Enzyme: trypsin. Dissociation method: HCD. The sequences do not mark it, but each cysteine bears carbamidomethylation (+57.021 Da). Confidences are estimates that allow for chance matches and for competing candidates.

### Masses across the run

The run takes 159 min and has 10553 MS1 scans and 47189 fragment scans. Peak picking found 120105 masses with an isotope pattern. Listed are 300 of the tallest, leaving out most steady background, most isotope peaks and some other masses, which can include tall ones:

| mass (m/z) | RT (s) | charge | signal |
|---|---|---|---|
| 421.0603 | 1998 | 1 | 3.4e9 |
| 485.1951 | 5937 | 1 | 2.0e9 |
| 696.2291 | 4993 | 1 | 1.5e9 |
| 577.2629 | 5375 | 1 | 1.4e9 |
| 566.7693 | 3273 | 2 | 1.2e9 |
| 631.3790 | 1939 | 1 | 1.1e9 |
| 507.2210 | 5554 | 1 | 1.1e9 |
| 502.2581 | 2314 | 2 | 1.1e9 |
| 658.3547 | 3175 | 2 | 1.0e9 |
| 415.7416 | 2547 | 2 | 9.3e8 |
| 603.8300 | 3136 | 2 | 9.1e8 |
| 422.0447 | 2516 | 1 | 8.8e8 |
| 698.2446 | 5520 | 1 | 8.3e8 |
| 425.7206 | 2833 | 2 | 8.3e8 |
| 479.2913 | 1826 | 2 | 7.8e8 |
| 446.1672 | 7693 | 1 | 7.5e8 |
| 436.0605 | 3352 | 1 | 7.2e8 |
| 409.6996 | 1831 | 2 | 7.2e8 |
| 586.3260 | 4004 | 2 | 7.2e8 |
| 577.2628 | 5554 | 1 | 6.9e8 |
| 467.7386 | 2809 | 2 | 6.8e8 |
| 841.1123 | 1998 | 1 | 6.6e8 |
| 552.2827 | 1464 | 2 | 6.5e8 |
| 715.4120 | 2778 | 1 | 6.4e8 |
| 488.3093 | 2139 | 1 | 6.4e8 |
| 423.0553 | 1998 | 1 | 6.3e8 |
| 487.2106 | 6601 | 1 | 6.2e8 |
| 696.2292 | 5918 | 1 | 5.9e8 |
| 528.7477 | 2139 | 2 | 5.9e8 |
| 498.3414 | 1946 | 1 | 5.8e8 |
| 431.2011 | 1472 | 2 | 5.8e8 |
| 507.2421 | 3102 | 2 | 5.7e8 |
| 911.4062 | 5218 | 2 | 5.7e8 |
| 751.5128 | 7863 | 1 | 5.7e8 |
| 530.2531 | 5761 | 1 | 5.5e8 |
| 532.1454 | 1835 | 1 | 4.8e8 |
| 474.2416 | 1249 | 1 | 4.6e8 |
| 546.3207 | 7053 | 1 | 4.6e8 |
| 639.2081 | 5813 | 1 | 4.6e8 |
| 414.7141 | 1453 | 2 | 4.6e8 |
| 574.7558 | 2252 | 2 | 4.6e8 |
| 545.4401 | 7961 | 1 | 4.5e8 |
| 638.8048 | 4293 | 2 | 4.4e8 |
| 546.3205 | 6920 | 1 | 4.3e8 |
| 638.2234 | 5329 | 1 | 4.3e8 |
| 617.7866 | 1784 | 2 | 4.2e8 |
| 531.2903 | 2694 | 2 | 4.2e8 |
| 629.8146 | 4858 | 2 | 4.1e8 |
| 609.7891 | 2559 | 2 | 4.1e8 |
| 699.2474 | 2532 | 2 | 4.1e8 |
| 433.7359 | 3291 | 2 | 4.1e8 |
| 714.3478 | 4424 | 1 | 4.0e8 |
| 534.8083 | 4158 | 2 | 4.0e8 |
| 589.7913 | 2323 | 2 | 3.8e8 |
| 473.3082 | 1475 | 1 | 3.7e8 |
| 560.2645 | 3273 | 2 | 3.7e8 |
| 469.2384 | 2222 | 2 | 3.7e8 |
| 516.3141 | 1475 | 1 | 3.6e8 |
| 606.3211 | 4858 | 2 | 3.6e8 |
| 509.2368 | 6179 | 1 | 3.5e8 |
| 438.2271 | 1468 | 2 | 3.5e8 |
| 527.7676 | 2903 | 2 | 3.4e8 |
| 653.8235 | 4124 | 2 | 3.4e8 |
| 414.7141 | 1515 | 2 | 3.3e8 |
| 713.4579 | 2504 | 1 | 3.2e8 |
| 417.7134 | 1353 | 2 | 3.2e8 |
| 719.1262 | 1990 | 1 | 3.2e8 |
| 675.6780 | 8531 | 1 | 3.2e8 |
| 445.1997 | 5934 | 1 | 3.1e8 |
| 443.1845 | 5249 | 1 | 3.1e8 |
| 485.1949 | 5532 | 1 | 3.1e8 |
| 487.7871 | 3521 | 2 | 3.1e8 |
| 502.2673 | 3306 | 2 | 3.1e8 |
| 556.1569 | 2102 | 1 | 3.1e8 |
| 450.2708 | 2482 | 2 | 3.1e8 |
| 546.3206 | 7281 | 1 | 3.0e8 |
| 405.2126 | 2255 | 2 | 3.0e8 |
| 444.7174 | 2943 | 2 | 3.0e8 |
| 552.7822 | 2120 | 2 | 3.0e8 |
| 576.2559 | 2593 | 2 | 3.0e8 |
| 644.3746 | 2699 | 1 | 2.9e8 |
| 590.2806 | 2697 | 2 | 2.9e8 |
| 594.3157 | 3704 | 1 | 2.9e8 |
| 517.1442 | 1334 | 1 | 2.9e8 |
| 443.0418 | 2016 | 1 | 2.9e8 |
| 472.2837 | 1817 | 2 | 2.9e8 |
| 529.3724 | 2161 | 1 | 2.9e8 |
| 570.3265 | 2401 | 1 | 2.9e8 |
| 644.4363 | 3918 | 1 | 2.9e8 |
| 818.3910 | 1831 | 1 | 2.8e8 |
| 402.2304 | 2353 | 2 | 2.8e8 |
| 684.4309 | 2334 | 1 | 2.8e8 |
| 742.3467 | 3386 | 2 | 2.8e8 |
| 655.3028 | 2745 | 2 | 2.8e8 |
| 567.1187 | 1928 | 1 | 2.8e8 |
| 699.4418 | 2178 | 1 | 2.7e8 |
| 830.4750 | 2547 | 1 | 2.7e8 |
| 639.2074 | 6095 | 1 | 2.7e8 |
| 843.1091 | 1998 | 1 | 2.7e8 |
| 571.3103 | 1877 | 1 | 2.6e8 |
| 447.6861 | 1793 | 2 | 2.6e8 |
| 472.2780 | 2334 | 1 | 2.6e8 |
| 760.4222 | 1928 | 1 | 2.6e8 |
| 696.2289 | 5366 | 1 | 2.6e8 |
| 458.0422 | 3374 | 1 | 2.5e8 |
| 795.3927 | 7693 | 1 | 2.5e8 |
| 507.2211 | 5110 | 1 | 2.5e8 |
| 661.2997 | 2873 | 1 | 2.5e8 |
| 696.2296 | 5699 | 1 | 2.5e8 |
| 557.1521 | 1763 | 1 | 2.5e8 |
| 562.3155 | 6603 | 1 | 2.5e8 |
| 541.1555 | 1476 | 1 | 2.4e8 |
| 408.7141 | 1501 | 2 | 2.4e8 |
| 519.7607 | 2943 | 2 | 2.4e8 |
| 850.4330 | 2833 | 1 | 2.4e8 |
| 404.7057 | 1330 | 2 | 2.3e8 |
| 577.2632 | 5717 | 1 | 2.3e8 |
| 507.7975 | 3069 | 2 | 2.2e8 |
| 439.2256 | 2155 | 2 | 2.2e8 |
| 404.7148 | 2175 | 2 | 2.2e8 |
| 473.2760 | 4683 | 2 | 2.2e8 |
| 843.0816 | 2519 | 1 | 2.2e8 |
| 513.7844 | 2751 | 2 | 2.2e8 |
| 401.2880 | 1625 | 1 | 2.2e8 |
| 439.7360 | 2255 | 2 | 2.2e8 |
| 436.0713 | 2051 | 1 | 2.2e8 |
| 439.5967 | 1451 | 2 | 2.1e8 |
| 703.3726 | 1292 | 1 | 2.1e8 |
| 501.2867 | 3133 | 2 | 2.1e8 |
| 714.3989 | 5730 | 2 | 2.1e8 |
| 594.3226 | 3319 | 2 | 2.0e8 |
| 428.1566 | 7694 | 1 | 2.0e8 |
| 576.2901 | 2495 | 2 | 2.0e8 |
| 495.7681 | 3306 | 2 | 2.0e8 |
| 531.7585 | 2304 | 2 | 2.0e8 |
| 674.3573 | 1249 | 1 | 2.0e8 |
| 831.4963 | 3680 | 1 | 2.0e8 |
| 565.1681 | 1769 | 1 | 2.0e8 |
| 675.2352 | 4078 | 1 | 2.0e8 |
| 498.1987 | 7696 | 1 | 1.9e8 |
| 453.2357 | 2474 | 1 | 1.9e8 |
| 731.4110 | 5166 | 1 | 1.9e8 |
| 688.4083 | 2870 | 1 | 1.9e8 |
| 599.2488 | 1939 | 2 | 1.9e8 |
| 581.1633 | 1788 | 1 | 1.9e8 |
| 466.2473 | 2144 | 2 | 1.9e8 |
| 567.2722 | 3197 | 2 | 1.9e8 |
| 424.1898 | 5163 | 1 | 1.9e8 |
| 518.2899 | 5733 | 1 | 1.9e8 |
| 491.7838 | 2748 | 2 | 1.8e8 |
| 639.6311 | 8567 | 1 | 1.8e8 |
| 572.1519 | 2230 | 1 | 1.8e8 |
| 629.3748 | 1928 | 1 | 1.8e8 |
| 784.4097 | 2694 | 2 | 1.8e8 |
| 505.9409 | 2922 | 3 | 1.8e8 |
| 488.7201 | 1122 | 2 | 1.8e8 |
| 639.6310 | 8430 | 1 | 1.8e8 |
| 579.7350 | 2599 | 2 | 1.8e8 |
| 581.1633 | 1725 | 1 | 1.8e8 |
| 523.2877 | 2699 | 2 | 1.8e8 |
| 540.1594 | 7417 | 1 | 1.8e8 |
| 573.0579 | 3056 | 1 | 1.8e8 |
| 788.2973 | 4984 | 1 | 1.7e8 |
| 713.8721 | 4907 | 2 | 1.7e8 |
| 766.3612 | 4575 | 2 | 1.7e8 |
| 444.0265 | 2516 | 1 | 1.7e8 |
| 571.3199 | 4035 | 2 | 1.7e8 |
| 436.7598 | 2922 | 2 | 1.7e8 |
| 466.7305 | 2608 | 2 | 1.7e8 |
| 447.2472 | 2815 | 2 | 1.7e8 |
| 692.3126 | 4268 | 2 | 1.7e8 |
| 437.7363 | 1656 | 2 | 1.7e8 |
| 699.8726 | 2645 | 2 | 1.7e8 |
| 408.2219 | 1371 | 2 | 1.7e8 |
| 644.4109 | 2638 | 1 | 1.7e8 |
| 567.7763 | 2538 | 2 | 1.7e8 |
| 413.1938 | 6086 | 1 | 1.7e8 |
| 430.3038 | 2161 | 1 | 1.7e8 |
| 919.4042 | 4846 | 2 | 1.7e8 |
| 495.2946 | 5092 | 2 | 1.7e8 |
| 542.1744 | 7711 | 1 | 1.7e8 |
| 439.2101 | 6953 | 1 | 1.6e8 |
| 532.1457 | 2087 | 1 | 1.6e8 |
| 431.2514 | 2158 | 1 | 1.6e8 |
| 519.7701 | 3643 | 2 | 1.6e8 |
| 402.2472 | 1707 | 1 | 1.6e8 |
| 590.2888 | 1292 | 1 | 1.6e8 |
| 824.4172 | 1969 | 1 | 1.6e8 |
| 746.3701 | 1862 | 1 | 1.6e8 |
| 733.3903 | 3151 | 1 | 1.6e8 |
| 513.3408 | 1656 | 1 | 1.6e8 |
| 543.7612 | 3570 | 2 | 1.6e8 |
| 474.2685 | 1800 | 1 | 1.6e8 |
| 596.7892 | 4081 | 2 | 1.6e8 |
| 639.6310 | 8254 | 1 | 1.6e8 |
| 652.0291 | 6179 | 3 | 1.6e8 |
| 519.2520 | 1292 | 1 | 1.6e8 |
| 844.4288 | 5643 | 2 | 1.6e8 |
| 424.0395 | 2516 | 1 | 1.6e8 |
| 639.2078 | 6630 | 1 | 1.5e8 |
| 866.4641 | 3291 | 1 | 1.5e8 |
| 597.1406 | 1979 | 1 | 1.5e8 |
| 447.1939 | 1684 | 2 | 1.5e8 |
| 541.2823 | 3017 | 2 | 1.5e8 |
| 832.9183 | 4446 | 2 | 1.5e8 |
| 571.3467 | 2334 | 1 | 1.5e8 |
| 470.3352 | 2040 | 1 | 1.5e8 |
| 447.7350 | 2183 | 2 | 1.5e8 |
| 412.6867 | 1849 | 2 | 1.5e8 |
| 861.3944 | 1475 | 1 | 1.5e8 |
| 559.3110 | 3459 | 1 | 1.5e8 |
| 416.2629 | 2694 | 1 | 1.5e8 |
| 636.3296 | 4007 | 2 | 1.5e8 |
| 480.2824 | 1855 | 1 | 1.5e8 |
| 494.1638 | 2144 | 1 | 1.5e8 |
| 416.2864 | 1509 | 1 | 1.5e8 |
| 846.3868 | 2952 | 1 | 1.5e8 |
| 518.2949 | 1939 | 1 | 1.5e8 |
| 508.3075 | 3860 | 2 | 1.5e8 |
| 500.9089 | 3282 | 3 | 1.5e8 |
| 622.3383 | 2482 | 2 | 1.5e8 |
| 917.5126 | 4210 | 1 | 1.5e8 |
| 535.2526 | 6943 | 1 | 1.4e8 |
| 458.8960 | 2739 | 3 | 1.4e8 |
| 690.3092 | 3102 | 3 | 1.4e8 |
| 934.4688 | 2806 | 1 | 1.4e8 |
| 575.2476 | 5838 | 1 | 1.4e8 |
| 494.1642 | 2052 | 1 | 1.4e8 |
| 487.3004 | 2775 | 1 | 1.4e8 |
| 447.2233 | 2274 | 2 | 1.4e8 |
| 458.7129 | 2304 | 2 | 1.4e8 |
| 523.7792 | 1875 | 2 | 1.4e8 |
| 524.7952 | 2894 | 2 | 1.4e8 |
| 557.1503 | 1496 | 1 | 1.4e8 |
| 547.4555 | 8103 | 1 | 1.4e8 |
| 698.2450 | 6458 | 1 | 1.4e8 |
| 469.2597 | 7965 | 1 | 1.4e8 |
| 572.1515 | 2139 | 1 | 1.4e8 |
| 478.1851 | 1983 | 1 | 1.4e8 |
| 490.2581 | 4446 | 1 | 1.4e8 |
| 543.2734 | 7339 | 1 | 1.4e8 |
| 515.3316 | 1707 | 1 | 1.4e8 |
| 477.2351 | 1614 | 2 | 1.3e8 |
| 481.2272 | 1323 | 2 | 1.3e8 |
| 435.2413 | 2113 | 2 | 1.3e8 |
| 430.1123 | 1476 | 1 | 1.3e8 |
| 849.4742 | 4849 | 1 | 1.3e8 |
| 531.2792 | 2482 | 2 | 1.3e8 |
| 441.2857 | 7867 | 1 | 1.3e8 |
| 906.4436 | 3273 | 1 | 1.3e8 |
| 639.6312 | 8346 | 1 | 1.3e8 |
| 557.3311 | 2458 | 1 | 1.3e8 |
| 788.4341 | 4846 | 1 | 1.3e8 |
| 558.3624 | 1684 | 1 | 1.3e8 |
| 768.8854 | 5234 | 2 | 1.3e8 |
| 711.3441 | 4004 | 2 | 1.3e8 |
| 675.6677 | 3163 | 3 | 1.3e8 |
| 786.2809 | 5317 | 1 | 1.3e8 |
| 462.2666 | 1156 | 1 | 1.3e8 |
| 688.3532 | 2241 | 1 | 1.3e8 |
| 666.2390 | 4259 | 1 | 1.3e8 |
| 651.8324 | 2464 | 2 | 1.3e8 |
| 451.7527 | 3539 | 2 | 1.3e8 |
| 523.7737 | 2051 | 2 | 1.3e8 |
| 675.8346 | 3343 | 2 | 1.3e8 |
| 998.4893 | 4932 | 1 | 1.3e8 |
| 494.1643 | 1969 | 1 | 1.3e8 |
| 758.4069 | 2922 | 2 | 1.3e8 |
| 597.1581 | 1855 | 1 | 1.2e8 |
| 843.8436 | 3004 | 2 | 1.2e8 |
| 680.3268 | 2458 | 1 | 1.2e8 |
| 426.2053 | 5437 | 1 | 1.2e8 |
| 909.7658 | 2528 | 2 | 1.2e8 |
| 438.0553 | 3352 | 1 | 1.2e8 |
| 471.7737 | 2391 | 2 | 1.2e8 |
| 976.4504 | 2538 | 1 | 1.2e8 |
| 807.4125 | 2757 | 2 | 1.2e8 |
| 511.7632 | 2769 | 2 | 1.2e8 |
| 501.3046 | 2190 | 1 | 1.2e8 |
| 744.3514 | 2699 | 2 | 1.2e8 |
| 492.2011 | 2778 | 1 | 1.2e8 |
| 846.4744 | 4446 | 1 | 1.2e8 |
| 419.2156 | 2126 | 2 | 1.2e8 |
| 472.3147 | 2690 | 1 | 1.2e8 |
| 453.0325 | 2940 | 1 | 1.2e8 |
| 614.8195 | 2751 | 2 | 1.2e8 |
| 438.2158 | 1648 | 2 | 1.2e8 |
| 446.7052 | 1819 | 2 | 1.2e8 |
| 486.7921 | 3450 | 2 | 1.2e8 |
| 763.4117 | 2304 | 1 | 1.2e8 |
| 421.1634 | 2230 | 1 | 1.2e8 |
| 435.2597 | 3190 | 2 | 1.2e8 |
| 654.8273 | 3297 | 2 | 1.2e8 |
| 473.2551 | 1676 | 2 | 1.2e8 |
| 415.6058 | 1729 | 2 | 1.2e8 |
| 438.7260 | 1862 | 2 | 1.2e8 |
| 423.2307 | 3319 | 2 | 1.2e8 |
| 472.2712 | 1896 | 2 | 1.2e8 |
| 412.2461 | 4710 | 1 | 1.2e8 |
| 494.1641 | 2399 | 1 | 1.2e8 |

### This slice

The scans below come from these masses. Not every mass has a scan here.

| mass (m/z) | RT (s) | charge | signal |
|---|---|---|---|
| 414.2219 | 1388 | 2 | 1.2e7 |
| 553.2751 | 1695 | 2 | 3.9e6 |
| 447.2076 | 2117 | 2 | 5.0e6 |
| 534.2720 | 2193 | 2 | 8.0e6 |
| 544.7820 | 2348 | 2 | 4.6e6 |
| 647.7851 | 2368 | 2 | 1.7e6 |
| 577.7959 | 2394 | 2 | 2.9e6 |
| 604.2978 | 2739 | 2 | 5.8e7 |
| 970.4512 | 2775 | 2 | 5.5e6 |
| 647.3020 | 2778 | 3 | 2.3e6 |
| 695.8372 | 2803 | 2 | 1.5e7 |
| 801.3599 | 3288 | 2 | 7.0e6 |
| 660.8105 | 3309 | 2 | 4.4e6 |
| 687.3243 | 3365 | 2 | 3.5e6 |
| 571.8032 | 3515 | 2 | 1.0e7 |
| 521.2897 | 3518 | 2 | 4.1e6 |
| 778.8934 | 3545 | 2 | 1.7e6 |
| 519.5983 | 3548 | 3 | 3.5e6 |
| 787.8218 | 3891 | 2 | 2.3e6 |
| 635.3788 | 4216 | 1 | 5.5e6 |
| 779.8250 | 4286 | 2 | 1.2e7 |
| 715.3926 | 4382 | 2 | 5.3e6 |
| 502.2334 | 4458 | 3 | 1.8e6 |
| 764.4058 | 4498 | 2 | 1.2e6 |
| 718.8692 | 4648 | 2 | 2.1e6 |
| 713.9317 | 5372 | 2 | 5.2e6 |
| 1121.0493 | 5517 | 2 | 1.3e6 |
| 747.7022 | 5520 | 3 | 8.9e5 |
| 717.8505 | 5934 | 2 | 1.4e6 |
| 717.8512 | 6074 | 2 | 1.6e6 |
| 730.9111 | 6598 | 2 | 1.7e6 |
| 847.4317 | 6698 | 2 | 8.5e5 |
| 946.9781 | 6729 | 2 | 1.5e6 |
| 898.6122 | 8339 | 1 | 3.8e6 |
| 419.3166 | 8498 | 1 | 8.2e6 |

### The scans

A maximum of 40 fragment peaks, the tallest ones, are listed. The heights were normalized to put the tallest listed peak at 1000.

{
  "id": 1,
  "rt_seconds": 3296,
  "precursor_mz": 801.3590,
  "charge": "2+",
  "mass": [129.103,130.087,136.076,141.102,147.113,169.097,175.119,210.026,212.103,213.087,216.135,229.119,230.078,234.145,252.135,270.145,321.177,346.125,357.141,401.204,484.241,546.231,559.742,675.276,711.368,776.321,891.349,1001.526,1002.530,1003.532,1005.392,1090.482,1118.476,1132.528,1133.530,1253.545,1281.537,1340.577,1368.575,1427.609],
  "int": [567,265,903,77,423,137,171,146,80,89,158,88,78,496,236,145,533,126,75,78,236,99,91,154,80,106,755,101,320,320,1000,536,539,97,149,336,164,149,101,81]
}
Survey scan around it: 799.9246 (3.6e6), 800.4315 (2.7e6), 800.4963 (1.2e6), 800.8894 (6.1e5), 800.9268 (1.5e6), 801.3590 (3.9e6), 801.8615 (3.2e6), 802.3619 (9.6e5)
Peak annotations: 129.103 = y1-H2O, 130.087 = y1-NH3, 136.076 = imm(Y), 147.113 = y1, 216.135 = y2-H2O, 230.078 = internal-DN, 234.145 = y2, 321.177 = y3, 346.125 = internal-DET, 484.241 = y4, 546.231 = b4, 559.742 = b9++, 675.276 = b5, 711.368 = y6, 776.321 = b6, 891.349 = b7, 1005.392 = b8, 1090.482 = a9, 1118.476 = b9, 1253.545 = a10, 1281.537 = b10, 1340.577 = a11, 1368.575 = b11
First choice: [Gln->pyro-Glu]-QYRDETDNLYSSK
Confidence in the match: very strong, 99%

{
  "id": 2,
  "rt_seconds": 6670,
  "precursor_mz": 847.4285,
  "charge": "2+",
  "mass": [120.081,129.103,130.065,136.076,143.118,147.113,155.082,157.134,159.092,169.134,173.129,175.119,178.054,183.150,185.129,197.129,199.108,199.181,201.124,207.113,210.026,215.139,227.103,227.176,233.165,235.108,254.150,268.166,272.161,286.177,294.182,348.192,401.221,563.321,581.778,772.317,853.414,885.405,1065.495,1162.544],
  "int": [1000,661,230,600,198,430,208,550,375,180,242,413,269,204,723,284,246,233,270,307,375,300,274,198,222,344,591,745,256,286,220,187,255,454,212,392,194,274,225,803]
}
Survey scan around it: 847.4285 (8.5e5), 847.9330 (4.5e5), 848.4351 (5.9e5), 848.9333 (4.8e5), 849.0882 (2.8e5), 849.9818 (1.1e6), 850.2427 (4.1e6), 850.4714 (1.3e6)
Peak annotations: 120.081 = imm(F), 129.103 = y1-H2O, 147.113 = y1, 157.134 = a2, 185.129 = b2, 254.150 = b3-H2O, 272.161 = b3, 348.192 = internal-ISF, 401.221 = b4-H2O, 581.778 = y10++, 853.414 = y7, 1065.495 = y9, 1162.544 = y10
First choice: AISFIPPDGEFELMK
Confidence in the match: strong, 85%
Alternative assignments: anything else, very weak, 15%

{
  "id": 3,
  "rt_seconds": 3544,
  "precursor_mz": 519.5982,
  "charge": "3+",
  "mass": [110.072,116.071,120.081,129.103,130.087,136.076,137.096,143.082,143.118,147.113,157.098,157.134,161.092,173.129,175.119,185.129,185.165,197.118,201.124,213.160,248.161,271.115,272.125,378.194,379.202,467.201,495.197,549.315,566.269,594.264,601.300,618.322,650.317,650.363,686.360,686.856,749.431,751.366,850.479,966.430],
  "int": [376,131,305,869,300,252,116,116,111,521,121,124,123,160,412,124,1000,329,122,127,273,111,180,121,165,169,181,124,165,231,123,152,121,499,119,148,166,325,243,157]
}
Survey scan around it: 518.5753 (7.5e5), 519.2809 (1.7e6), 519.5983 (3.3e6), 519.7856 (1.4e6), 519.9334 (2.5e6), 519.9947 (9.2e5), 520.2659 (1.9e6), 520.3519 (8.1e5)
Peak annotations: 110.072 = imm(H), 116.071 = y2-NH3++, 129.103 = y1-H2O, 130.087 = y1-NH3, 147.113 = y1, 185.165 = a2, 213.160 = b2, 248.161 = y2, 272.125 = internal-GVD, 379.202 = y3, 650.317 = y6, 751.366 = y7
First choice: LVGENGHVTGVDMTK
Confidence in the match: strong, 90%

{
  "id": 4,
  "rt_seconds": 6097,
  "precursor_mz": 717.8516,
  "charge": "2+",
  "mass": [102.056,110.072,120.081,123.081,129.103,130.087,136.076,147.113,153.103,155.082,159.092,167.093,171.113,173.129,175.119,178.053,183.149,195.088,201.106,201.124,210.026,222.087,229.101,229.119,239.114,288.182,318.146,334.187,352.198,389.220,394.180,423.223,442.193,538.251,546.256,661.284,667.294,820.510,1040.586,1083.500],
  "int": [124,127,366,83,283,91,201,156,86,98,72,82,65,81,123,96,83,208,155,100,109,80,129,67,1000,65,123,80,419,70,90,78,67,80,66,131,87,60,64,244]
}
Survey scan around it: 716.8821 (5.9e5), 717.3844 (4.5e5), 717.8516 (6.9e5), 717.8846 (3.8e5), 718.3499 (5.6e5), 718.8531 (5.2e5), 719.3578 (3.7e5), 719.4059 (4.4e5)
Peak annotations: none
First choice: not identified

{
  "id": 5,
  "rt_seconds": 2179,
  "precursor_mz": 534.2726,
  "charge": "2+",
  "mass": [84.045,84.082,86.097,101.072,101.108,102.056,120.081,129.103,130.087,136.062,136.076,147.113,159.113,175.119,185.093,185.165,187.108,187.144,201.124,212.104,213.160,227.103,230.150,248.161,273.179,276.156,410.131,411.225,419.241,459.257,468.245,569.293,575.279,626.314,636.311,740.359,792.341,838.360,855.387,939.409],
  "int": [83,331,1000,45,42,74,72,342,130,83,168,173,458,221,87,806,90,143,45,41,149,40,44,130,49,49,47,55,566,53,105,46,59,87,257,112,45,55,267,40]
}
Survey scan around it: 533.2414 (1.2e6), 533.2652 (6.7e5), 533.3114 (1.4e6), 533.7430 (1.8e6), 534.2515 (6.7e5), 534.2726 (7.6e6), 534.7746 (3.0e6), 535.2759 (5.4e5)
Peak annotations: 84.082 = imm(K-NH3), 86.097 = imm(L/I), 101.108 = imm(K), 129.103 = y1-H2O, 130.087 = y1-NH3, 136.076 = imm(Y), 147.113 = y1, 185.165 = a2, 213.160 = b2, 230.150 = y2-H2O, 248.161 = y2, 411.225 = y3, 468.245 = y4, 569.293 = y5, 626.314 = y6, 740.359 = y7, 838.360 = y8-NH3, 855.387 = y8
First choice: VIDNGTGYTK
Confidence in the match: very strong, 99%

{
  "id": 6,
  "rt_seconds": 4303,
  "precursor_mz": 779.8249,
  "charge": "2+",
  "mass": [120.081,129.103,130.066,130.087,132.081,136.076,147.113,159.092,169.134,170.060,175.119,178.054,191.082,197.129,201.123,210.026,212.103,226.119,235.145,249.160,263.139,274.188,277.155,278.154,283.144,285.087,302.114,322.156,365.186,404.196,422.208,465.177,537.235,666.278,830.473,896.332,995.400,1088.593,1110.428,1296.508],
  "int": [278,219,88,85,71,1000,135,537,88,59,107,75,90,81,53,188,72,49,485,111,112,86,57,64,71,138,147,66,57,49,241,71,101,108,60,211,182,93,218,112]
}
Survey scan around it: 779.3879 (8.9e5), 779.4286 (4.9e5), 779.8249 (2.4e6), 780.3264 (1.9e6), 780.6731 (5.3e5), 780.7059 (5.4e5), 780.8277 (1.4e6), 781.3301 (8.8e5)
Peak annotations: none
First choice: no reliable match

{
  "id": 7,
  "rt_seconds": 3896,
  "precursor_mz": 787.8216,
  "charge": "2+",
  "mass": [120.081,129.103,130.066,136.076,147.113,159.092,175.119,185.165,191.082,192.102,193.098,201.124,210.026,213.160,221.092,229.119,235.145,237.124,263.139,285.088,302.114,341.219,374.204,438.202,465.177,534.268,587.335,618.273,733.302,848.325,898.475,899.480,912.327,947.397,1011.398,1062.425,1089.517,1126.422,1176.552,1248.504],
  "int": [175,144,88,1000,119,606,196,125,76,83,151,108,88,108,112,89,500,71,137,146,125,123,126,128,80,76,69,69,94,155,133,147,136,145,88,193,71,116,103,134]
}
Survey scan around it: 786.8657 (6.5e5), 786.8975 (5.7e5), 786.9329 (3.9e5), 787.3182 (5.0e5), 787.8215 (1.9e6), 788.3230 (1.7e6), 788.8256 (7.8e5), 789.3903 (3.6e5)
Peak annotations: none
First choice: unknown

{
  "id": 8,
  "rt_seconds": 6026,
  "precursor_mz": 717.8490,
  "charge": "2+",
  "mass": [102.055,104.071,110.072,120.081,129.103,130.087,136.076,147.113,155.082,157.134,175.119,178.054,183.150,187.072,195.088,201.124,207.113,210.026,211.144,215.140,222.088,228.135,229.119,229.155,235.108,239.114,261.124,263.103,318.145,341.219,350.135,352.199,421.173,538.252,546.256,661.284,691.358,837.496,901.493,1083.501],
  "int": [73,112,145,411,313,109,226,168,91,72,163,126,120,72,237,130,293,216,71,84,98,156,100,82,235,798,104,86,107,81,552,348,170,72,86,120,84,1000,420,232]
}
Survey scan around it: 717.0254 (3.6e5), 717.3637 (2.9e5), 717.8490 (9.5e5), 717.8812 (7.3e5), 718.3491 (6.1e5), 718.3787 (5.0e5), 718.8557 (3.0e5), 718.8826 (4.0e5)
Peak annotations: none
First choice: unassigned

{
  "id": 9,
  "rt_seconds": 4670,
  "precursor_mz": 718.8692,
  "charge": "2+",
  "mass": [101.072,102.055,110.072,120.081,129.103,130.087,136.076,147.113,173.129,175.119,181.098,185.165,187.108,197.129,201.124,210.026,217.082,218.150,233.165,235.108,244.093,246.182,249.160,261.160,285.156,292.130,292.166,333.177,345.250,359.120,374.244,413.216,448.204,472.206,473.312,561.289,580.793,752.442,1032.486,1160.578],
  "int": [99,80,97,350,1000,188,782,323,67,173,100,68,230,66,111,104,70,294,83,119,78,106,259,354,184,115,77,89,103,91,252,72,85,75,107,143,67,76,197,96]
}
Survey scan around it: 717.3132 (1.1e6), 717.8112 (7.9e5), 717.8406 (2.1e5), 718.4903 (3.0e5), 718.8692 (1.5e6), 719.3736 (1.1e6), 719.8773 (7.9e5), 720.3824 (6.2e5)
Peak annotations: 101.072 = imm(Q), 129.103 = y1-H2O, 130.087 = y1-NH3, 136.076 = imm(Y), 147.113 = y1, 201.124 = y2-NH3, 218.150 = y2, 249.160 = a2, 333.177 = y3, 359.120 = internal-DDQ, 448.204 = y4, 472.206 = internal-DDQI, 561.289 = y5, 580.793 = y10++, 1032.486 = y9, 1160.578 = y10
First choice: LYKDDQILDDAK
Confidence in the match: very strong, 99%

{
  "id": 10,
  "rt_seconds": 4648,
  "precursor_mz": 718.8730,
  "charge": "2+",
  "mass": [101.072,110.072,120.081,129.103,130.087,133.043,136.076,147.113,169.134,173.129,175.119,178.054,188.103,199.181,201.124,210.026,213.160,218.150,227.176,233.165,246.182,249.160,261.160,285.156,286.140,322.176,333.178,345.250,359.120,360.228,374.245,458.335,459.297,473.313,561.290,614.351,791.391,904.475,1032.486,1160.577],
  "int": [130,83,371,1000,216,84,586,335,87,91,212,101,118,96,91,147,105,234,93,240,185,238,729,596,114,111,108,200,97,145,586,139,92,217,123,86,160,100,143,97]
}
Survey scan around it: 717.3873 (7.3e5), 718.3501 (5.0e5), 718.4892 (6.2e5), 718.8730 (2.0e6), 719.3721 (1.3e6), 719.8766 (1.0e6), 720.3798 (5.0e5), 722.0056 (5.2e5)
Same precursor as scan 9 and at about the same time. Recurring here: that scan's y1, y2, y3, y5, y9 and y10.
Peak annotations: 101.072 = imm(Q), 129.103 = y1-H2O, 130.087 = y1-NH3, 136.076 = imm(Y), 147.113 = y1, 201.124 = y2-NH3, 218.150 = y2, 249.160 = a2, 333.178 = y3, 359.120 = internal-DDQ, 561.290 = y5, 1032.486 = y9, 1160.577 = y10
First choice: LYKDDQILDDAK
Confidence in the match: very strong, 99%

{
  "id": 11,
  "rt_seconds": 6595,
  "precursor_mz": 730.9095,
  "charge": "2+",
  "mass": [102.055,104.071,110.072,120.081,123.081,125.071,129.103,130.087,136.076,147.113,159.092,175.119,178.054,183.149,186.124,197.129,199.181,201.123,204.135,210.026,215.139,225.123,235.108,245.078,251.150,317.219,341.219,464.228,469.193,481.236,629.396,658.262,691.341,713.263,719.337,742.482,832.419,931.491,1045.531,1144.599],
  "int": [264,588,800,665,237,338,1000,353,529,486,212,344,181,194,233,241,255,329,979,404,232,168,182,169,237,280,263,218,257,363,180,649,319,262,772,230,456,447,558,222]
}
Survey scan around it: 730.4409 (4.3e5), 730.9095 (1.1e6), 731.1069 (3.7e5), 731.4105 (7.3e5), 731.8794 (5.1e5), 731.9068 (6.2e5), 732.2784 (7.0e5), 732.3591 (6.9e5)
Peak annotations: 102.055 = imm(E), 110.072 = imm(H), 129.103 = y1-H2O, 130.087 = y1-NH3, 147.113 = y1, 186.124 = y2-H2O, 197.129 = a2, 204.135 = y2, 225.123 = b2, 245.078 = internal-ED, 251.150 = internal-LH, 317.219 = y3, 469.193 = b4, 629.396 = y6, 691.341 = a6, 719.337 = b6, 742.482 = y7, 832.419 = b7, 931.491 = b8, 1045.531 = b9, 1144.599 = b10
First choice: [Gln->pyro-Glu]-QLEDLHLVNVLGK
Confidence in the match: very strong, 99%

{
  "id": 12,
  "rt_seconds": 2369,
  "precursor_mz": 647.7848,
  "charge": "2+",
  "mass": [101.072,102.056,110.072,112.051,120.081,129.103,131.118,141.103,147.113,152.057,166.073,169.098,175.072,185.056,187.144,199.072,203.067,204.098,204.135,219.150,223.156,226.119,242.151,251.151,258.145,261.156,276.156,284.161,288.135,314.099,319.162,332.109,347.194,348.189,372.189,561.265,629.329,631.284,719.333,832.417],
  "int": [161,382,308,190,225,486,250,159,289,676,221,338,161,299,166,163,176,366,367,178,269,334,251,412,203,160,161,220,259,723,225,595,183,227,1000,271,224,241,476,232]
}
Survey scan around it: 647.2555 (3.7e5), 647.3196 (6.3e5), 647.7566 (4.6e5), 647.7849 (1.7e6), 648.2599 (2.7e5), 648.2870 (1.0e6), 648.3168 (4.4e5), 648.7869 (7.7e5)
Peak annotations: 101.072 = imm(Q), 102.056 = imm(E), 129.103 = y1-H2O, 147.113 = y1, 175.072 = a2, 185.056 = b2-H2O, 203.067 = b2, 204.135 = y2, 314.099 = b3-H2O, 319.162 = y3, 332.109 = b3, 561.265 = y6, 719.333 = y8, 832.417 = y9
First choice: DSEMLASGGQDGK
Confidence in the match: very strong, 99%

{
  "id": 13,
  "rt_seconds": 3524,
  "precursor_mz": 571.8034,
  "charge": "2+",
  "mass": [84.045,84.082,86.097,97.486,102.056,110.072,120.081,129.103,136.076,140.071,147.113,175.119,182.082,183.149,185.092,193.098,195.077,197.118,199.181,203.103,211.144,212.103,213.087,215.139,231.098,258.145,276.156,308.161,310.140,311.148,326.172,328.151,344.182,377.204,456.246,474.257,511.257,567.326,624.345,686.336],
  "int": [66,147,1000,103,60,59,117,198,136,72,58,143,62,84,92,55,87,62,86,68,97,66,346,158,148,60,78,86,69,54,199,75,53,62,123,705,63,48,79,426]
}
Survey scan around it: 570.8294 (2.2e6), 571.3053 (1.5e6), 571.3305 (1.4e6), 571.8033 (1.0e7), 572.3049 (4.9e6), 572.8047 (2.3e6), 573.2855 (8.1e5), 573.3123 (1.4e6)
Peak annotations: 84.045 = imm(E-H2O), 84.082 = imm(K-NH3), 86.097 = imm(L/I), 102.056 = a1, 129.103 = y1-H2O, 147.113 = y1, 183.149 = internal-IP-CO, 203.103 = a2, 211.144 = internal-IP, 213.087 = b2-H2O, 215.139 = internal-TI, 231.098 = b2, 258.145 = y2-H2O, 276.156 = y2, 310.140 = internal-PDP, 326.172 = b3-H2O, 328.151 = internal-PTE, 344.182 = b3, 377.204 = y3, 456.246 = y4-H2O, 474.257 = y4, 686.336 = y6
First choice: ETIIPDPTEK
Confidence in the match: very strong, 99%

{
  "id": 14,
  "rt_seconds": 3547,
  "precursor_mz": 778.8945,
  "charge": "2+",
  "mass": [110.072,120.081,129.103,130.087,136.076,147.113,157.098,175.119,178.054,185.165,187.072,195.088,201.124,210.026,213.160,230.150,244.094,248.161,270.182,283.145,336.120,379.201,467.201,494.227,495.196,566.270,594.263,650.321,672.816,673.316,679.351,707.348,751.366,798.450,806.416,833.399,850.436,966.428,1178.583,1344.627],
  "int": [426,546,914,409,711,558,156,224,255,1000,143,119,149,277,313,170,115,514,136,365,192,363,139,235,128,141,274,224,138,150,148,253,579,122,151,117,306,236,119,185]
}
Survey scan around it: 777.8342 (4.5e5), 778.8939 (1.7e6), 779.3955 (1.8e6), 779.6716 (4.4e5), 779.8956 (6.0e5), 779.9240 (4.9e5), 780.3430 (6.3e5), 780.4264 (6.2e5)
Same neutral mass as scan 3, at another charge and at about the same time. Recurring here: scan 3's b2, y1, y2, y3, y6 and y7.
Peak annotations: 110.072 = imm(H), 129.103 = y1-H2O, 130.087 = y1-NH3, 147.113 = y1, 157.098 = internal-VG, 185.165 = a2, 187.072 = internal-GE, 195.088 = internal-GH, 201.124 = internal-VT, 213.160 = b2, 230.150 = y2-H2O, 244.094 = internal-EN, 248.161 = y2, 270.182 = b3, 379.201 = y3, 494.227 = y4, 650.321 = y6, 672.816 = y13++, 673.316 = y13++ isotope, 679.351 = a7, 707.348 = b7, 751.366 = y7, 806.416 = b8, 850.436 = y8, 1178.583 = b12, 1344.627 = y13
First choice: LVGENGHVTGVDMTK
Confidence in the match: very strong, 99%

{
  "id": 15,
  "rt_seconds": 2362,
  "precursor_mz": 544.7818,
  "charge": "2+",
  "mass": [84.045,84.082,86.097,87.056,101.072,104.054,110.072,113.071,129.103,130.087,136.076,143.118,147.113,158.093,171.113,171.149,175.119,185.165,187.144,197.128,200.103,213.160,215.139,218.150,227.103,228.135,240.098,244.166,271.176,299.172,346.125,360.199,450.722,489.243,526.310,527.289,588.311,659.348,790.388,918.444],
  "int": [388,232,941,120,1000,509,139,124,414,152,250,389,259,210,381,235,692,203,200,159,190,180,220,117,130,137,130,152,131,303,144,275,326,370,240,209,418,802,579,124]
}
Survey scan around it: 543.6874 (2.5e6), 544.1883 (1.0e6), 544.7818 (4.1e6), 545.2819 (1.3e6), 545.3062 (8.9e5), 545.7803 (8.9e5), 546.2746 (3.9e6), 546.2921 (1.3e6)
Peak annotations: 84.045 = imm(E-H2O), 101.072 = imm(Q), 104.054 = imm(M), 143.118 = a2, 158.093 = y1-NH3, 171.113 = b2, 175.119 = y1, 200.103 = internal-AQ, 271.176 = a3, 299.172 = b3, 360.199 = y3, 450.722 = y8-H2O++, 489.243 = y4, 588.311 = y5, 659.348 = y6, 790.388 = y7, 918.444 = y8
First choice: VAQMAVEQGR
Confidence in the match: very strong, 99%

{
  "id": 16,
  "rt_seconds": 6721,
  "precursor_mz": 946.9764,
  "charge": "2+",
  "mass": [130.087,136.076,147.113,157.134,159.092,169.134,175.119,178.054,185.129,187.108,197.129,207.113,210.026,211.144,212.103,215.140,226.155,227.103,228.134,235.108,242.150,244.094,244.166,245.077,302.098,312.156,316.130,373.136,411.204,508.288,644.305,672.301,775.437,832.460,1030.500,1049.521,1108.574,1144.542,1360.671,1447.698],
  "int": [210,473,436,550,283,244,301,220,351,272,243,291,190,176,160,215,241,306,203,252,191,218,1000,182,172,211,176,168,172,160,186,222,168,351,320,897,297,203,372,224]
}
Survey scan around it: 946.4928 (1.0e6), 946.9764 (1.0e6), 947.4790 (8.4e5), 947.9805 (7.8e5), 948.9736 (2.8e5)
Peak annotations: 130.087 = y1-NH3, 136.076 = imm(Y), 147.113 = y1, 157.134 = a2, 159.092 = imm(W), 185.129 = b2, 212.103 = internal-GPG, 226.155 = y2-H2O, 242.150 = b3, 244.094 = internal-AGD, 244.166 = y2, 302.098 = internal-GDE, 373.136 = internal-AGDE, 644.305 = a6, 672.301 = b6, 775.437 = y7, 832.460 = y8, 1108.574 = y10
First choice: IAGDEWLFEGPGTYIPK
Confidence in the match: very strong, 99%

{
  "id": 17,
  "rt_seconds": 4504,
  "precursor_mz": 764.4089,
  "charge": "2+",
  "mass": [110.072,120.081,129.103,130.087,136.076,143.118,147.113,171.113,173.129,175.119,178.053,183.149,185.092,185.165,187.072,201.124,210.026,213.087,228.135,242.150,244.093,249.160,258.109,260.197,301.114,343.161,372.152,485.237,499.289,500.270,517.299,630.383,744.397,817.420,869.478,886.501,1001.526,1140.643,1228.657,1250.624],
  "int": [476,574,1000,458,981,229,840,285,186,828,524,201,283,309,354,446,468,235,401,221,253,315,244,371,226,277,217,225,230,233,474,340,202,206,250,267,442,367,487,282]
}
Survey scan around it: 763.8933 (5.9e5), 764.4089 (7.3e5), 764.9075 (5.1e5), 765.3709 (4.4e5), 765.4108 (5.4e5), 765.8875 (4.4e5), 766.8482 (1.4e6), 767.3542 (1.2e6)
Peak annotations: 129.103 = y1-H2O, 130.087 = y1-NH3, 147.113 = y1, 187.072 = b2, 228.135 = internal-IGG, 260.197 = y2, 343.161 = internal-DIGG, 372.152 = internal-DQQ, 485.237 = internal-LDQQ, 499.289 = y4-H2O, 500.270 = y4-NH3, 517.299 = y4, 630.383 = y5, 869.478 = y7-NH3, 886.501 = y7, 1001.526 = y8, 1228.657 = y11
First choice: ADIGGLDQQIQEIK
Confidence in the match: very strong, 99%

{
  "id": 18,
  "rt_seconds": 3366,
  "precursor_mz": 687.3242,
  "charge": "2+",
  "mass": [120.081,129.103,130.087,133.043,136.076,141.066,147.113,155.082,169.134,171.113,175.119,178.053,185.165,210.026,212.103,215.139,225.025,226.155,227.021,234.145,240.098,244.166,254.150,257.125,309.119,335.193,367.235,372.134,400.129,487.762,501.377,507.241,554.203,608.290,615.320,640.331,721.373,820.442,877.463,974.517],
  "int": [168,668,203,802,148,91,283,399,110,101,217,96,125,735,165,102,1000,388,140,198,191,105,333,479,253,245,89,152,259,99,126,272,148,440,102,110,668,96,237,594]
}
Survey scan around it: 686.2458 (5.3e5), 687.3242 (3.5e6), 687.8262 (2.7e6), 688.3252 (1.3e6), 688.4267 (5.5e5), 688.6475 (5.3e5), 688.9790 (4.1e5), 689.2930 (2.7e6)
Peak annotations: 129.103 = y1-H2O, 130.087 = y1-NH3, 133.043 = imm(C(cam)), 141.066 = a2, 147.113 = y1, 212.103 = a3, 234.145 = y2, 240.098 = b3, 254.150 = internal-PGV, 335.193 = y3, 367.235 = internal-PGVL, 372.134 = a4, 400.129 = b4, 487.762 = y10++, 507.241 = y5, 554.203 = b6, 608.290 = y6, 721.373 = y7, 820.442 = y8, 877.463 = y9, 974.517 = y10
First choice: [Gln->pyro-Glu]-QGACPGVLTGDTSK
Confidence in the match: very strong, 99%

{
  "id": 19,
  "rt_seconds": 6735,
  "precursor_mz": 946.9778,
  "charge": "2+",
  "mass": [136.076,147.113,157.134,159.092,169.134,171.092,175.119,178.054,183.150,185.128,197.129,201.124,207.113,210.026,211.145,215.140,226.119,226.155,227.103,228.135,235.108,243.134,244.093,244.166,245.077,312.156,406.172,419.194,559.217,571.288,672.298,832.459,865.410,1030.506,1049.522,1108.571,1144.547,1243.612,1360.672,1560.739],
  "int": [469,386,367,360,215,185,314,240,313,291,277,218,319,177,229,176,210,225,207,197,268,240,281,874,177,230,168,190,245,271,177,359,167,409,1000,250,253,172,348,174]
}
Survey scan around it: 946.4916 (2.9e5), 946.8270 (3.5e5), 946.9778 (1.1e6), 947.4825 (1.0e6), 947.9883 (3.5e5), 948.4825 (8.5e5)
Same precursor as scan 16 and at about the same time. The peaks in common include scan 16's b2, b6, y1, y2, y8 and y10.
Peak annotations: 136.076 = imm(Y), 147.113 = y1, 157.134 = a2, 159.092 = imm(W), 185.128 = b2, 226.155 = y2-H2O, 244.093 = internal-AGD, 244.166 = y2, 419.194 = internal-PGTY, 672.298 = b6, 832.459 = y8, 1108.571 = y10
First choice: IAGDEWLFEGPGTYIPK
Confidence in the match: strong, 90%

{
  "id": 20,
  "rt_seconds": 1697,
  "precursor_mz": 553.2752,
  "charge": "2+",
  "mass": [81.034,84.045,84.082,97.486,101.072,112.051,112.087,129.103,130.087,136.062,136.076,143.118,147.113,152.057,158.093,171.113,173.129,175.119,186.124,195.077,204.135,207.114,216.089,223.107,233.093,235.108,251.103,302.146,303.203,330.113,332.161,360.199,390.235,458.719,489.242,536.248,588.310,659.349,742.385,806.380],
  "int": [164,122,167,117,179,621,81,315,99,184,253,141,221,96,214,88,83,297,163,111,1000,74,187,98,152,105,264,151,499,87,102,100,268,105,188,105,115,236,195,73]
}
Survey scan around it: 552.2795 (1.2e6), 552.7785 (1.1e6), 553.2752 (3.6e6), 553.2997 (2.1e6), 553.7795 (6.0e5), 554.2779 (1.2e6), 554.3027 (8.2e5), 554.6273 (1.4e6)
Peak annotations: 84.045 = imm(E-H2O), 101.072 = imm(Q), 112.087 = imm(R-NH3), 143.118 = a2, 158.093 = y1-NH3, 171.113 = b2, 175.119 = y1, 360.199 = y3, 458.719 = y8-H2O++, 489.242 = y4, 588.310 = y5, 659.349 = y6, 742.385 = y7-CH4SO, 806.380 = y7
First choice: VAQM[Oxidation]AVEQGR with an M+1 precursor
Confidence in the match: moderate, 75%
Alternative assignments: VAQ[Deamidated]M[Oxidation]AVEQGR, very weak, 15%
Deamidation and a 13C precursor both add about 1 Da.

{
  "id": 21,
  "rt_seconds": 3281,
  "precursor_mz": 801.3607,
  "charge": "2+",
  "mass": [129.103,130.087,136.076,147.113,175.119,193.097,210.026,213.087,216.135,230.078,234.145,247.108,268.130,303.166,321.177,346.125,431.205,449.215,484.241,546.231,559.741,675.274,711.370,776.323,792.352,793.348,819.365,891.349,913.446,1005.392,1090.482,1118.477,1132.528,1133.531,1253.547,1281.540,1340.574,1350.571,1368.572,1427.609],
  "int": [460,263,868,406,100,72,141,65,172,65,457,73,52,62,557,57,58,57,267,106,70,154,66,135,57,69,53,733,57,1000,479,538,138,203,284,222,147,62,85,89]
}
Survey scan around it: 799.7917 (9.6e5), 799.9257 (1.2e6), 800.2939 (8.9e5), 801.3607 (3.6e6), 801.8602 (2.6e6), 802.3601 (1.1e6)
The same precursor as scan 1 and at about the same time. The peaks in common include scan 1's b9++, b10, b11, y1, y2, y3, y4 and y6.
Peak annotations: 129.103 = y1-H2O, 130.087 = y1-NH3, 136.076 = imm(Y), 147.113 = y1, 216.135 = y2-H2O, 230.078 = internal-DN, 234.145 = y2, 247.108 = a2, 303.166 = y3-H2O, 321.177 = y3, 346.125 = internal-DET, 431.205 = b3, 484.241 = y4, 546.231 = b4, 559.741 = b9++, 675.274 = b5, 711.370 = y6, 776.323 = b6, 792.352 = precursor-H2O++, 891.349 = b7, 1005.392 = b8, 1090.482 = a9, 1118.477 = b9, 1253.547 = a10, 1281.540 = b10, 1340.574 = a11, 1350.571 = b11-H2O, 1368.572 = b11
First choice: [Gln->pyro-Glu]-QYRDETDNLYSSK
Confidence in the match: very strong, 99%

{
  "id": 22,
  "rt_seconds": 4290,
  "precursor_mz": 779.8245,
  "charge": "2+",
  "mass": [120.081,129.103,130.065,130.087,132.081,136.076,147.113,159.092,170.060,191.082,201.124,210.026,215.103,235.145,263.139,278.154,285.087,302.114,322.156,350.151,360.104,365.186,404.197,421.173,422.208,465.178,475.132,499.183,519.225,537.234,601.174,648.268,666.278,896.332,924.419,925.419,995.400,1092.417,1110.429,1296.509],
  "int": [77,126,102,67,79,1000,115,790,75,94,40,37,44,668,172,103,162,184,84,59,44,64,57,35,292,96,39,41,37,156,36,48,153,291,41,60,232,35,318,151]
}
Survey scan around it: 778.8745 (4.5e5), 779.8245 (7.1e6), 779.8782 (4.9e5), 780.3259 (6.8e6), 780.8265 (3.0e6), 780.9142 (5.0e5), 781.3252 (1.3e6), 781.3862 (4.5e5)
Peak annotations: none
First choice: unassigned

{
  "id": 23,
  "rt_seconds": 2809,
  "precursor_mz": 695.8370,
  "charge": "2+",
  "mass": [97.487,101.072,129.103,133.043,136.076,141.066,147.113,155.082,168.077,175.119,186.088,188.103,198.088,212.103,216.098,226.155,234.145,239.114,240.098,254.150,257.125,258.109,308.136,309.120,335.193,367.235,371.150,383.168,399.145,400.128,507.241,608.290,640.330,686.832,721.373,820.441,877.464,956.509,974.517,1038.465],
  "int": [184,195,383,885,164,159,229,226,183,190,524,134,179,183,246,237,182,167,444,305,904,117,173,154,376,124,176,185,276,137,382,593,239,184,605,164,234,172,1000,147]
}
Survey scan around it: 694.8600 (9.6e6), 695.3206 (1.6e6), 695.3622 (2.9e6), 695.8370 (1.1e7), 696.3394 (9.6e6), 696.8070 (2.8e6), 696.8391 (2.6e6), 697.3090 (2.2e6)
Compared with scan 18, the neutral mass is about 17.03 Da heavier. The peaks in common include scan 18's y2, y3, y5, y6, y7, y8, y9 and y10. Moved by the same mass: that scan's b3 to 257.125.
Peak annotations: 101.072 = a1, 129.103 = y1-H2O, 133.043 = imm(C(cam)), 147.113 = y1, 155.082 = internal-PG, 168.077 = b2-H2O, 186.088 = b2, 234.145 = y2, 239.114 = b3-H2O, 240.098 = b3-NH3, 254.150 = internal-PGV, 257.125 = b3, 335.193 = y3, 367.235 = internal-PGVL, 399.145 = b4-H2O, 400.128 = b4-NH3, 507.241 = y5, 608.290 = y6, 686.832 = precursor-H2O++, 721.373 = y7, 820.441 = y8, 877.464 = y9, 956.509 = y10-H2O, 974.517 = y10, 1038.465 = b11-H2O
First choice: QGACPGVLTGDTSK
Confidence in the match: very strong, 99%

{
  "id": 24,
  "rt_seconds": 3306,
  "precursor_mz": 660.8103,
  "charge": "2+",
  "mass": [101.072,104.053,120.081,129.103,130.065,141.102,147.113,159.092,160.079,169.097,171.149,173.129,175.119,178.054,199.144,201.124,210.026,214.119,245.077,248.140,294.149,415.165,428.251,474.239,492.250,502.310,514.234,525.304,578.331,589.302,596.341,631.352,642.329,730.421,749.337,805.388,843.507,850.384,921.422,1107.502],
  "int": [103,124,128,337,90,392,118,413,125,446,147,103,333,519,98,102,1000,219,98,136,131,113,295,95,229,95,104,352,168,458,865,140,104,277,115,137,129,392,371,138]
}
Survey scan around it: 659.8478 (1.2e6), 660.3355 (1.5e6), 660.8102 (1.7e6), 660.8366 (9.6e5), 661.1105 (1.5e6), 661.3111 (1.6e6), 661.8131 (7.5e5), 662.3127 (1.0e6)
Peak annotations: 104.053 = imm(M), 159.092 = imm(W), 175.119 = y1, 214.119 = b2, 749.337 = y7, 850.384 = y8, 921.422 = y9, 1107.502 = y10
First choice: VNWATNNTGGMR
Confidence in the match: strong, 90%

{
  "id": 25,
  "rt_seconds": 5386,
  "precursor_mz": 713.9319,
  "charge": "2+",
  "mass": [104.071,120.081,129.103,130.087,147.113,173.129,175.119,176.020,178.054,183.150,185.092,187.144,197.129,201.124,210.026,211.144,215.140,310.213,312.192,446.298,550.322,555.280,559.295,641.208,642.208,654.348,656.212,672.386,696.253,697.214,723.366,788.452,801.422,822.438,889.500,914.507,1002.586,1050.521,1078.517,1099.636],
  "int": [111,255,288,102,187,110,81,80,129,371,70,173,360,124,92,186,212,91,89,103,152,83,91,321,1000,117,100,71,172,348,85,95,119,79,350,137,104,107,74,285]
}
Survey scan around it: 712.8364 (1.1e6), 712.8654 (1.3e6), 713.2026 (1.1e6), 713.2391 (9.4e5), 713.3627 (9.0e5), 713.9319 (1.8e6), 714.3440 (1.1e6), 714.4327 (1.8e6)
Peak annotations: 129.103 = y1-H2O, 130.087 = y1-NH3, 147.113 = y1, 187.144 = a2, 197.129 = b2-H2O, 215.140 = b2, 310.213 = b3-H2O, 312.192 = internal-TLP, 446.298 = y4, 550.322 = y10++, 555.280 = internal-PLTDQ, 654.348 = internal-PLTDQV, 788.452 = y7, 889.500 = y8, 1002.586 = y9, 1099.636 = y10
First choice: LTLPLTDQVSVIK
Confidence in the match: very strong, 99%

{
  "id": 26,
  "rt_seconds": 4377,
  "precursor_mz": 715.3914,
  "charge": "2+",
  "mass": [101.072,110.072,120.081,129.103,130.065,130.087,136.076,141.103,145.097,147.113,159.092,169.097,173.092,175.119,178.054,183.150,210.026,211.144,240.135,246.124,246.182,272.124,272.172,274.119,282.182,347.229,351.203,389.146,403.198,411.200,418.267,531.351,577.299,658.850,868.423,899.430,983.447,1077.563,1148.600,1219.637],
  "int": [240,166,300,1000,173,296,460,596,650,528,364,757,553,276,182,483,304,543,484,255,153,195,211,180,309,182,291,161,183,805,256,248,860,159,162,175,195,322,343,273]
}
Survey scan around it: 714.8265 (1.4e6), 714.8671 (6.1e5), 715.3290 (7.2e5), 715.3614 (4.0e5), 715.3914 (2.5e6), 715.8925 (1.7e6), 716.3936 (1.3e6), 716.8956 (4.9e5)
Peak annotations: 129.103 = y1-H2O, 130.087 = y1-NH3, 147.113 = y1, 183.150 = a2, 211.144 = b2, 240.135 = internal-PAA, 246.182 = y2, 282.182 = b3, 347.229 = y3, 418.267 = y4, 531.351 = y5, 658.850 = y14++, 899.430 = b10, 1077.563 = y11, 1148.600 = y12, 1219.637 = y13
First choice: LPAAGSGDMVLATVK
Confidence in the match: very strong, 99%
Looks chimeric with: TASWDYQPEGFK (2+, m/z 714.83): 173.092 = b2, 351.203 = y3, 577.299 = y5, 868.423 = y7, 983.447 = y8

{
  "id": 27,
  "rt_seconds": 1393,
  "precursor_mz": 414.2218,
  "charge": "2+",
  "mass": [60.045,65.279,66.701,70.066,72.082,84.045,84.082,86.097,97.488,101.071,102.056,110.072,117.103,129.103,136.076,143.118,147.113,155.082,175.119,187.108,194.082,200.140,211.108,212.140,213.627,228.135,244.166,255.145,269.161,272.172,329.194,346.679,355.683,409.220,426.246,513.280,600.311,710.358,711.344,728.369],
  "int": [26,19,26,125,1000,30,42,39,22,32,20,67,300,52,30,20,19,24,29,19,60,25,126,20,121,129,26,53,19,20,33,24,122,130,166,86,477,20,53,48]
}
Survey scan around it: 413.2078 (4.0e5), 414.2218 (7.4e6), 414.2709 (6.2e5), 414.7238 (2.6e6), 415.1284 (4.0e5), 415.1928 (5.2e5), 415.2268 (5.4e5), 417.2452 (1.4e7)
Peak annotations: 60.045 = imm(S), 70.066 = imm(P), 72.082 = imm(V), 84.045 = imm(Q-NH3), 101.071 = imm(Q), 155.082 = internal-PG, 175.119 = y1, 200.140 = a2, 211.108 = b2-NH3, 213.627 = y4++, 228.135 = b2, 255.145 = y2-NH3, 272.172 = y2, 329.194 = y3, 355.683 = y7-H2O++, 409.220 = y4-NH3, 426.246 = y4, 513.280 = y5, 600.311 = y6, 710.358 = y7-H2O, 711.344 = y7-NH3, 728.369 = y7
First choice: VQSSPGPR
Confidence in the match: very strong, 99%

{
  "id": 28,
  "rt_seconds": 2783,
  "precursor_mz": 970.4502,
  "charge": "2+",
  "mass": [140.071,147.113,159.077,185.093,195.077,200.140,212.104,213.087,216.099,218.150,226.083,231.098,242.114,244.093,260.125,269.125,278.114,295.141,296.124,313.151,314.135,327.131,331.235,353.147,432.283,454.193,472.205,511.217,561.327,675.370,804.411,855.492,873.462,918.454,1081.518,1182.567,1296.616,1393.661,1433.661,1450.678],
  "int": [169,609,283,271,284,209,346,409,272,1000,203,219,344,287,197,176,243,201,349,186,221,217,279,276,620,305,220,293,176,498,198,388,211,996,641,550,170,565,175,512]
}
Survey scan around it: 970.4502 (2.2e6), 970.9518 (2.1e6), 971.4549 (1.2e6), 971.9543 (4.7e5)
Peak annotations: 147.113 = y1, 159.077 = internal-TG, 200.140 = y2-H2O, 212.104 = internal-PN, 213.087 = b2-H2O, 216.099 = internal-NT, 218.150 = y2, 226.083 = internal-NE-H2O, 231.098 = b2, 242.114 = internal-TTG-H2O, 244.093 = internal-NE, 260.125 = internal-TTG, 269.125 = internal-GPN, 278.114 = internal-YN, 295.141 = internal-PNT-H2O, 313.151 = internal-PNT, 314.135 = b3-H2O, 331.235 = y3, 432.283 = y4, 472.205 = b5-H2O, 561.327 = y5, 675.370 = y6, 804.411 = y7, 918.454 = y8, 1081.518 = y9, 1182.567 = y10, 1296.616 = y11, 1393.661 = y12, 1433.661 = y13-NH3, 1450.678 = y13
First choice: ETTGTGPNTYNENETIAK
Confidence in the match: very strong, 99%

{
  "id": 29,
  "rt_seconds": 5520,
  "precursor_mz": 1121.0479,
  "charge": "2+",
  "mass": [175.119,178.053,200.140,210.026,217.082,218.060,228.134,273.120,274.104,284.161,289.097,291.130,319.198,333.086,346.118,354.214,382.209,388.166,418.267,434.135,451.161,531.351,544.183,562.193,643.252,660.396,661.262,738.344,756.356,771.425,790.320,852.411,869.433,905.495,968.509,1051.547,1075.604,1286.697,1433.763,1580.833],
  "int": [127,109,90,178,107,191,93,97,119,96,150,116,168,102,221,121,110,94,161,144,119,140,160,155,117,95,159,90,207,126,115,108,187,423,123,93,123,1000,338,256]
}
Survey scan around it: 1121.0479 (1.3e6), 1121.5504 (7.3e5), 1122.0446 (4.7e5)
Peak annotations: 200.140 = y2-H2O, 217.082 = b2, 218.060 = internal-GC, 228.134 = internal-QV, 274.104 = b3, 289.097 = internal-CQ, 319.198 = y3, 333.086 = internal-DGC, 346.118 = internal-GCQ, 382.209 = internal-PNGI, 388.166 = internal-CQV, 418.267 = y4, 434.135 = b4, 531.351 = y5, 544.183 = b5-H2O, 562.193 = b5, 643.252 = b6-H2O, 660.396 = y6, 661.262 = b6, 790.320 = b7-H2O, 905.495 = y9, 1075.604 = y11, 1286.697 = y13, 1433.763 = y14, 1580.833 = y15
First choice: TDGCQVFFPNGIGSTEIVTAK
Confidence in the match: very strong, 99%

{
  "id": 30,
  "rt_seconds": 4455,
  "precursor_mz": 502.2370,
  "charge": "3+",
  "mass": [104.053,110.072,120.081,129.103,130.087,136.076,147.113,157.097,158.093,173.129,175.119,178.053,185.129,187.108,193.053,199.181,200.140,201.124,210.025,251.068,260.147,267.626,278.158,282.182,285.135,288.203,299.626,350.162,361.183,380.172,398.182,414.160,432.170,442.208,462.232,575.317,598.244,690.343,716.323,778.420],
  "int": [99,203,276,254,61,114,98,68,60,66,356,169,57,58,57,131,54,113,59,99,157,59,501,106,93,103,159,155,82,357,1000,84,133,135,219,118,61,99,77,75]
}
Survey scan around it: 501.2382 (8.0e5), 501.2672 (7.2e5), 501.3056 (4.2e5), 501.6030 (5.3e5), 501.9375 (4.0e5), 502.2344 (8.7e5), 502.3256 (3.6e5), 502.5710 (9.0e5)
Peak annotations: 104.053 = imm(M), 110.072 = imm(H), 120.081 = imm(F), 158.093 = y1-NH3, 175.119 = y1, 285.135 = b2, 299.626 = b5-H2O++, 361.183 = y3, 414.160 = b3-H2O, 432.170 = b3, 462.232 = y4, 575.317 = y5, 598.244 = b5-H2O, 690.343 = y6
First choice: HFM[Oxidation]PSAQDLTADR
Confidence in the match: very strong, 99%

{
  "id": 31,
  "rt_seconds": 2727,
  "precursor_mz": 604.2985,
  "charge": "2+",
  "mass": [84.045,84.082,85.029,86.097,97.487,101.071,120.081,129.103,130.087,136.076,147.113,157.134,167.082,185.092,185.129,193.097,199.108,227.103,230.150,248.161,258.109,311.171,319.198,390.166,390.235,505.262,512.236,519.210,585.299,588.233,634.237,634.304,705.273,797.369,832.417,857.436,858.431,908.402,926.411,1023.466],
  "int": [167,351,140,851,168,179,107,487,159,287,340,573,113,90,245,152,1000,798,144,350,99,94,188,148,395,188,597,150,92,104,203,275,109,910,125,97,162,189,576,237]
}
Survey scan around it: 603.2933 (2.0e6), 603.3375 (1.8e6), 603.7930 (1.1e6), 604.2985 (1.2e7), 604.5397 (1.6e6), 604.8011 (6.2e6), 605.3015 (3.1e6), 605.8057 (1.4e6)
Peak annotations: 84.045 = imm(E-H2O), 84.082 = imm(K-NH3), 86.097 = imm(L/I), 129.103 = y1-H2O, 130.087 = y1-NH3, 136.076 = imm(Y), 147.113 = y1, 157.134 = a2, 185.129 = b2, 199.108 = internal-PE-CO, 227.103 = internal-PE, 230.150 = y2-H2O, 248.161 = y2, 258.109 = internal-DAA, 319.198 = y3, 390.166 = internal-PEY, 390.235 = y4, 505.262 = y5, 512.236 = y9++, 519.210 = internal-PEYE, 634.237 = internal-PEYED, 634.304 = y6, 705.273 = internal-PEYEDA, 797.369 = y7, 908.402 = y8-H2O, 926.411 = y8, 1023.466 = y9
First choice: LAPEYEDAATK
Confidence in the match: very strong, 99%

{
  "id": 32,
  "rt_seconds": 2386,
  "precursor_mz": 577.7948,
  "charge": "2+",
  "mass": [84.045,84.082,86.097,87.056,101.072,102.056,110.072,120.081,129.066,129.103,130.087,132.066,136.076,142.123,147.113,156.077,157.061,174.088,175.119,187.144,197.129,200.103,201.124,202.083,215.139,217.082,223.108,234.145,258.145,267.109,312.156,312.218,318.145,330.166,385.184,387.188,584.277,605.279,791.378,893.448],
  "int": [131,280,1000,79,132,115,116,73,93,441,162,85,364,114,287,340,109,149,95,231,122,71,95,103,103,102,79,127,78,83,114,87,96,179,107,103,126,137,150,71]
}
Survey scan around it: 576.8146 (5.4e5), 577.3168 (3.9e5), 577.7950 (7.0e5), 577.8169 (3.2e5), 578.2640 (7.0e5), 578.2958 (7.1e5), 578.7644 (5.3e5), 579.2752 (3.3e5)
Peak annotations: 84.045 = imm(Q-NH3), 86.097 = imm(L/I), 101.072 = imm(Q), 110.072 = imm(H), 156.077 = y1, 187.144 = a2, 197.129 = b2-H2O, 215.139 = b2, 267.109 = y2-NH3, 312.156 = b3-H2O, 330.166 = b3, 385.184 = y3, 584.277 = y5
First choice: ITDLQAQTQH
Confidence in the match: very strong, 99%

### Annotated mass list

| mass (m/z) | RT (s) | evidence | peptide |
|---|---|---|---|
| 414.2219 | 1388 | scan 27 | VQSSPGPR |
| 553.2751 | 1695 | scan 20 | VAQM[Oxidation]AVEQGR with an M+1 precursor (uncertain) |
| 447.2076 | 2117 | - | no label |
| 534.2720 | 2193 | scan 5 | VIDNGTGYTK |
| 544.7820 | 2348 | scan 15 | VAQMAVEQGR |
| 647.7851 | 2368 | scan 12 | DSEMLASGGQDGK |
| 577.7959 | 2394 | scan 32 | ITDLQAQTQH |
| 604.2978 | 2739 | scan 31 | LAPEYEDAATK |
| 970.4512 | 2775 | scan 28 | ETTGTGPNTYNENETIAK |
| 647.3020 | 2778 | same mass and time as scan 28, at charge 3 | ETTGTGPNTYNENETIAK |
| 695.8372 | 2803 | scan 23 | QGACPGVLTGDTSK |
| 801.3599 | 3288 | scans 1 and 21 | [Gln->pyro-Glu]-QYRDETDNLYSSK |
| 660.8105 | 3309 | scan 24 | VNWATNNTGGMR |
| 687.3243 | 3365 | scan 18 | [Gln->pyro-Glu]-QGACPGVLTGDTSK |
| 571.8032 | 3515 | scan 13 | ETIIPDPTEK |
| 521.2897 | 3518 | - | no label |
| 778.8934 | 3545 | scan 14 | LVGENGHVTGVDMTK |
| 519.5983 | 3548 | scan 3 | LVGENGHVTGVDMTK |
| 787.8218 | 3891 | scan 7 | no label |
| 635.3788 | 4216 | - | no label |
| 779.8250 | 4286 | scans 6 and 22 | no label |
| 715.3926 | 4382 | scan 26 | LPAAGSGDMVLATVK |
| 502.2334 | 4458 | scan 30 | HFM[Oxidation]PSAQDLTADR |
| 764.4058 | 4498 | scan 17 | ADIGGLDQQIQEIK |
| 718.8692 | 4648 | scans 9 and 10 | LYKDDQILDDAK |
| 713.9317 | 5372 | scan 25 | LTLPLTDQVSVIK |
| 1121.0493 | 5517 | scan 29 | TDGCQVFFPNGIGSTEIVTAK |
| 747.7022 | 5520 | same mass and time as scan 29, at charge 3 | TDGCQVFFPNGIGSTEIVTAK |
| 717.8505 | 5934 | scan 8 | no label |
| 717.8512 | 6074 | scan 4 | no label |
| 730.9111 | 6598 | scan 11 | [Gln->pyro-Glu]-QLEDLHLVNVLGK |
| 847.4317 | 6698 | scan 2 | AISFIPPDGEFELMK |
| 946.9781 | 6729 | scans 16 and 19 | IAGDEWLFEGPGTYIPK |
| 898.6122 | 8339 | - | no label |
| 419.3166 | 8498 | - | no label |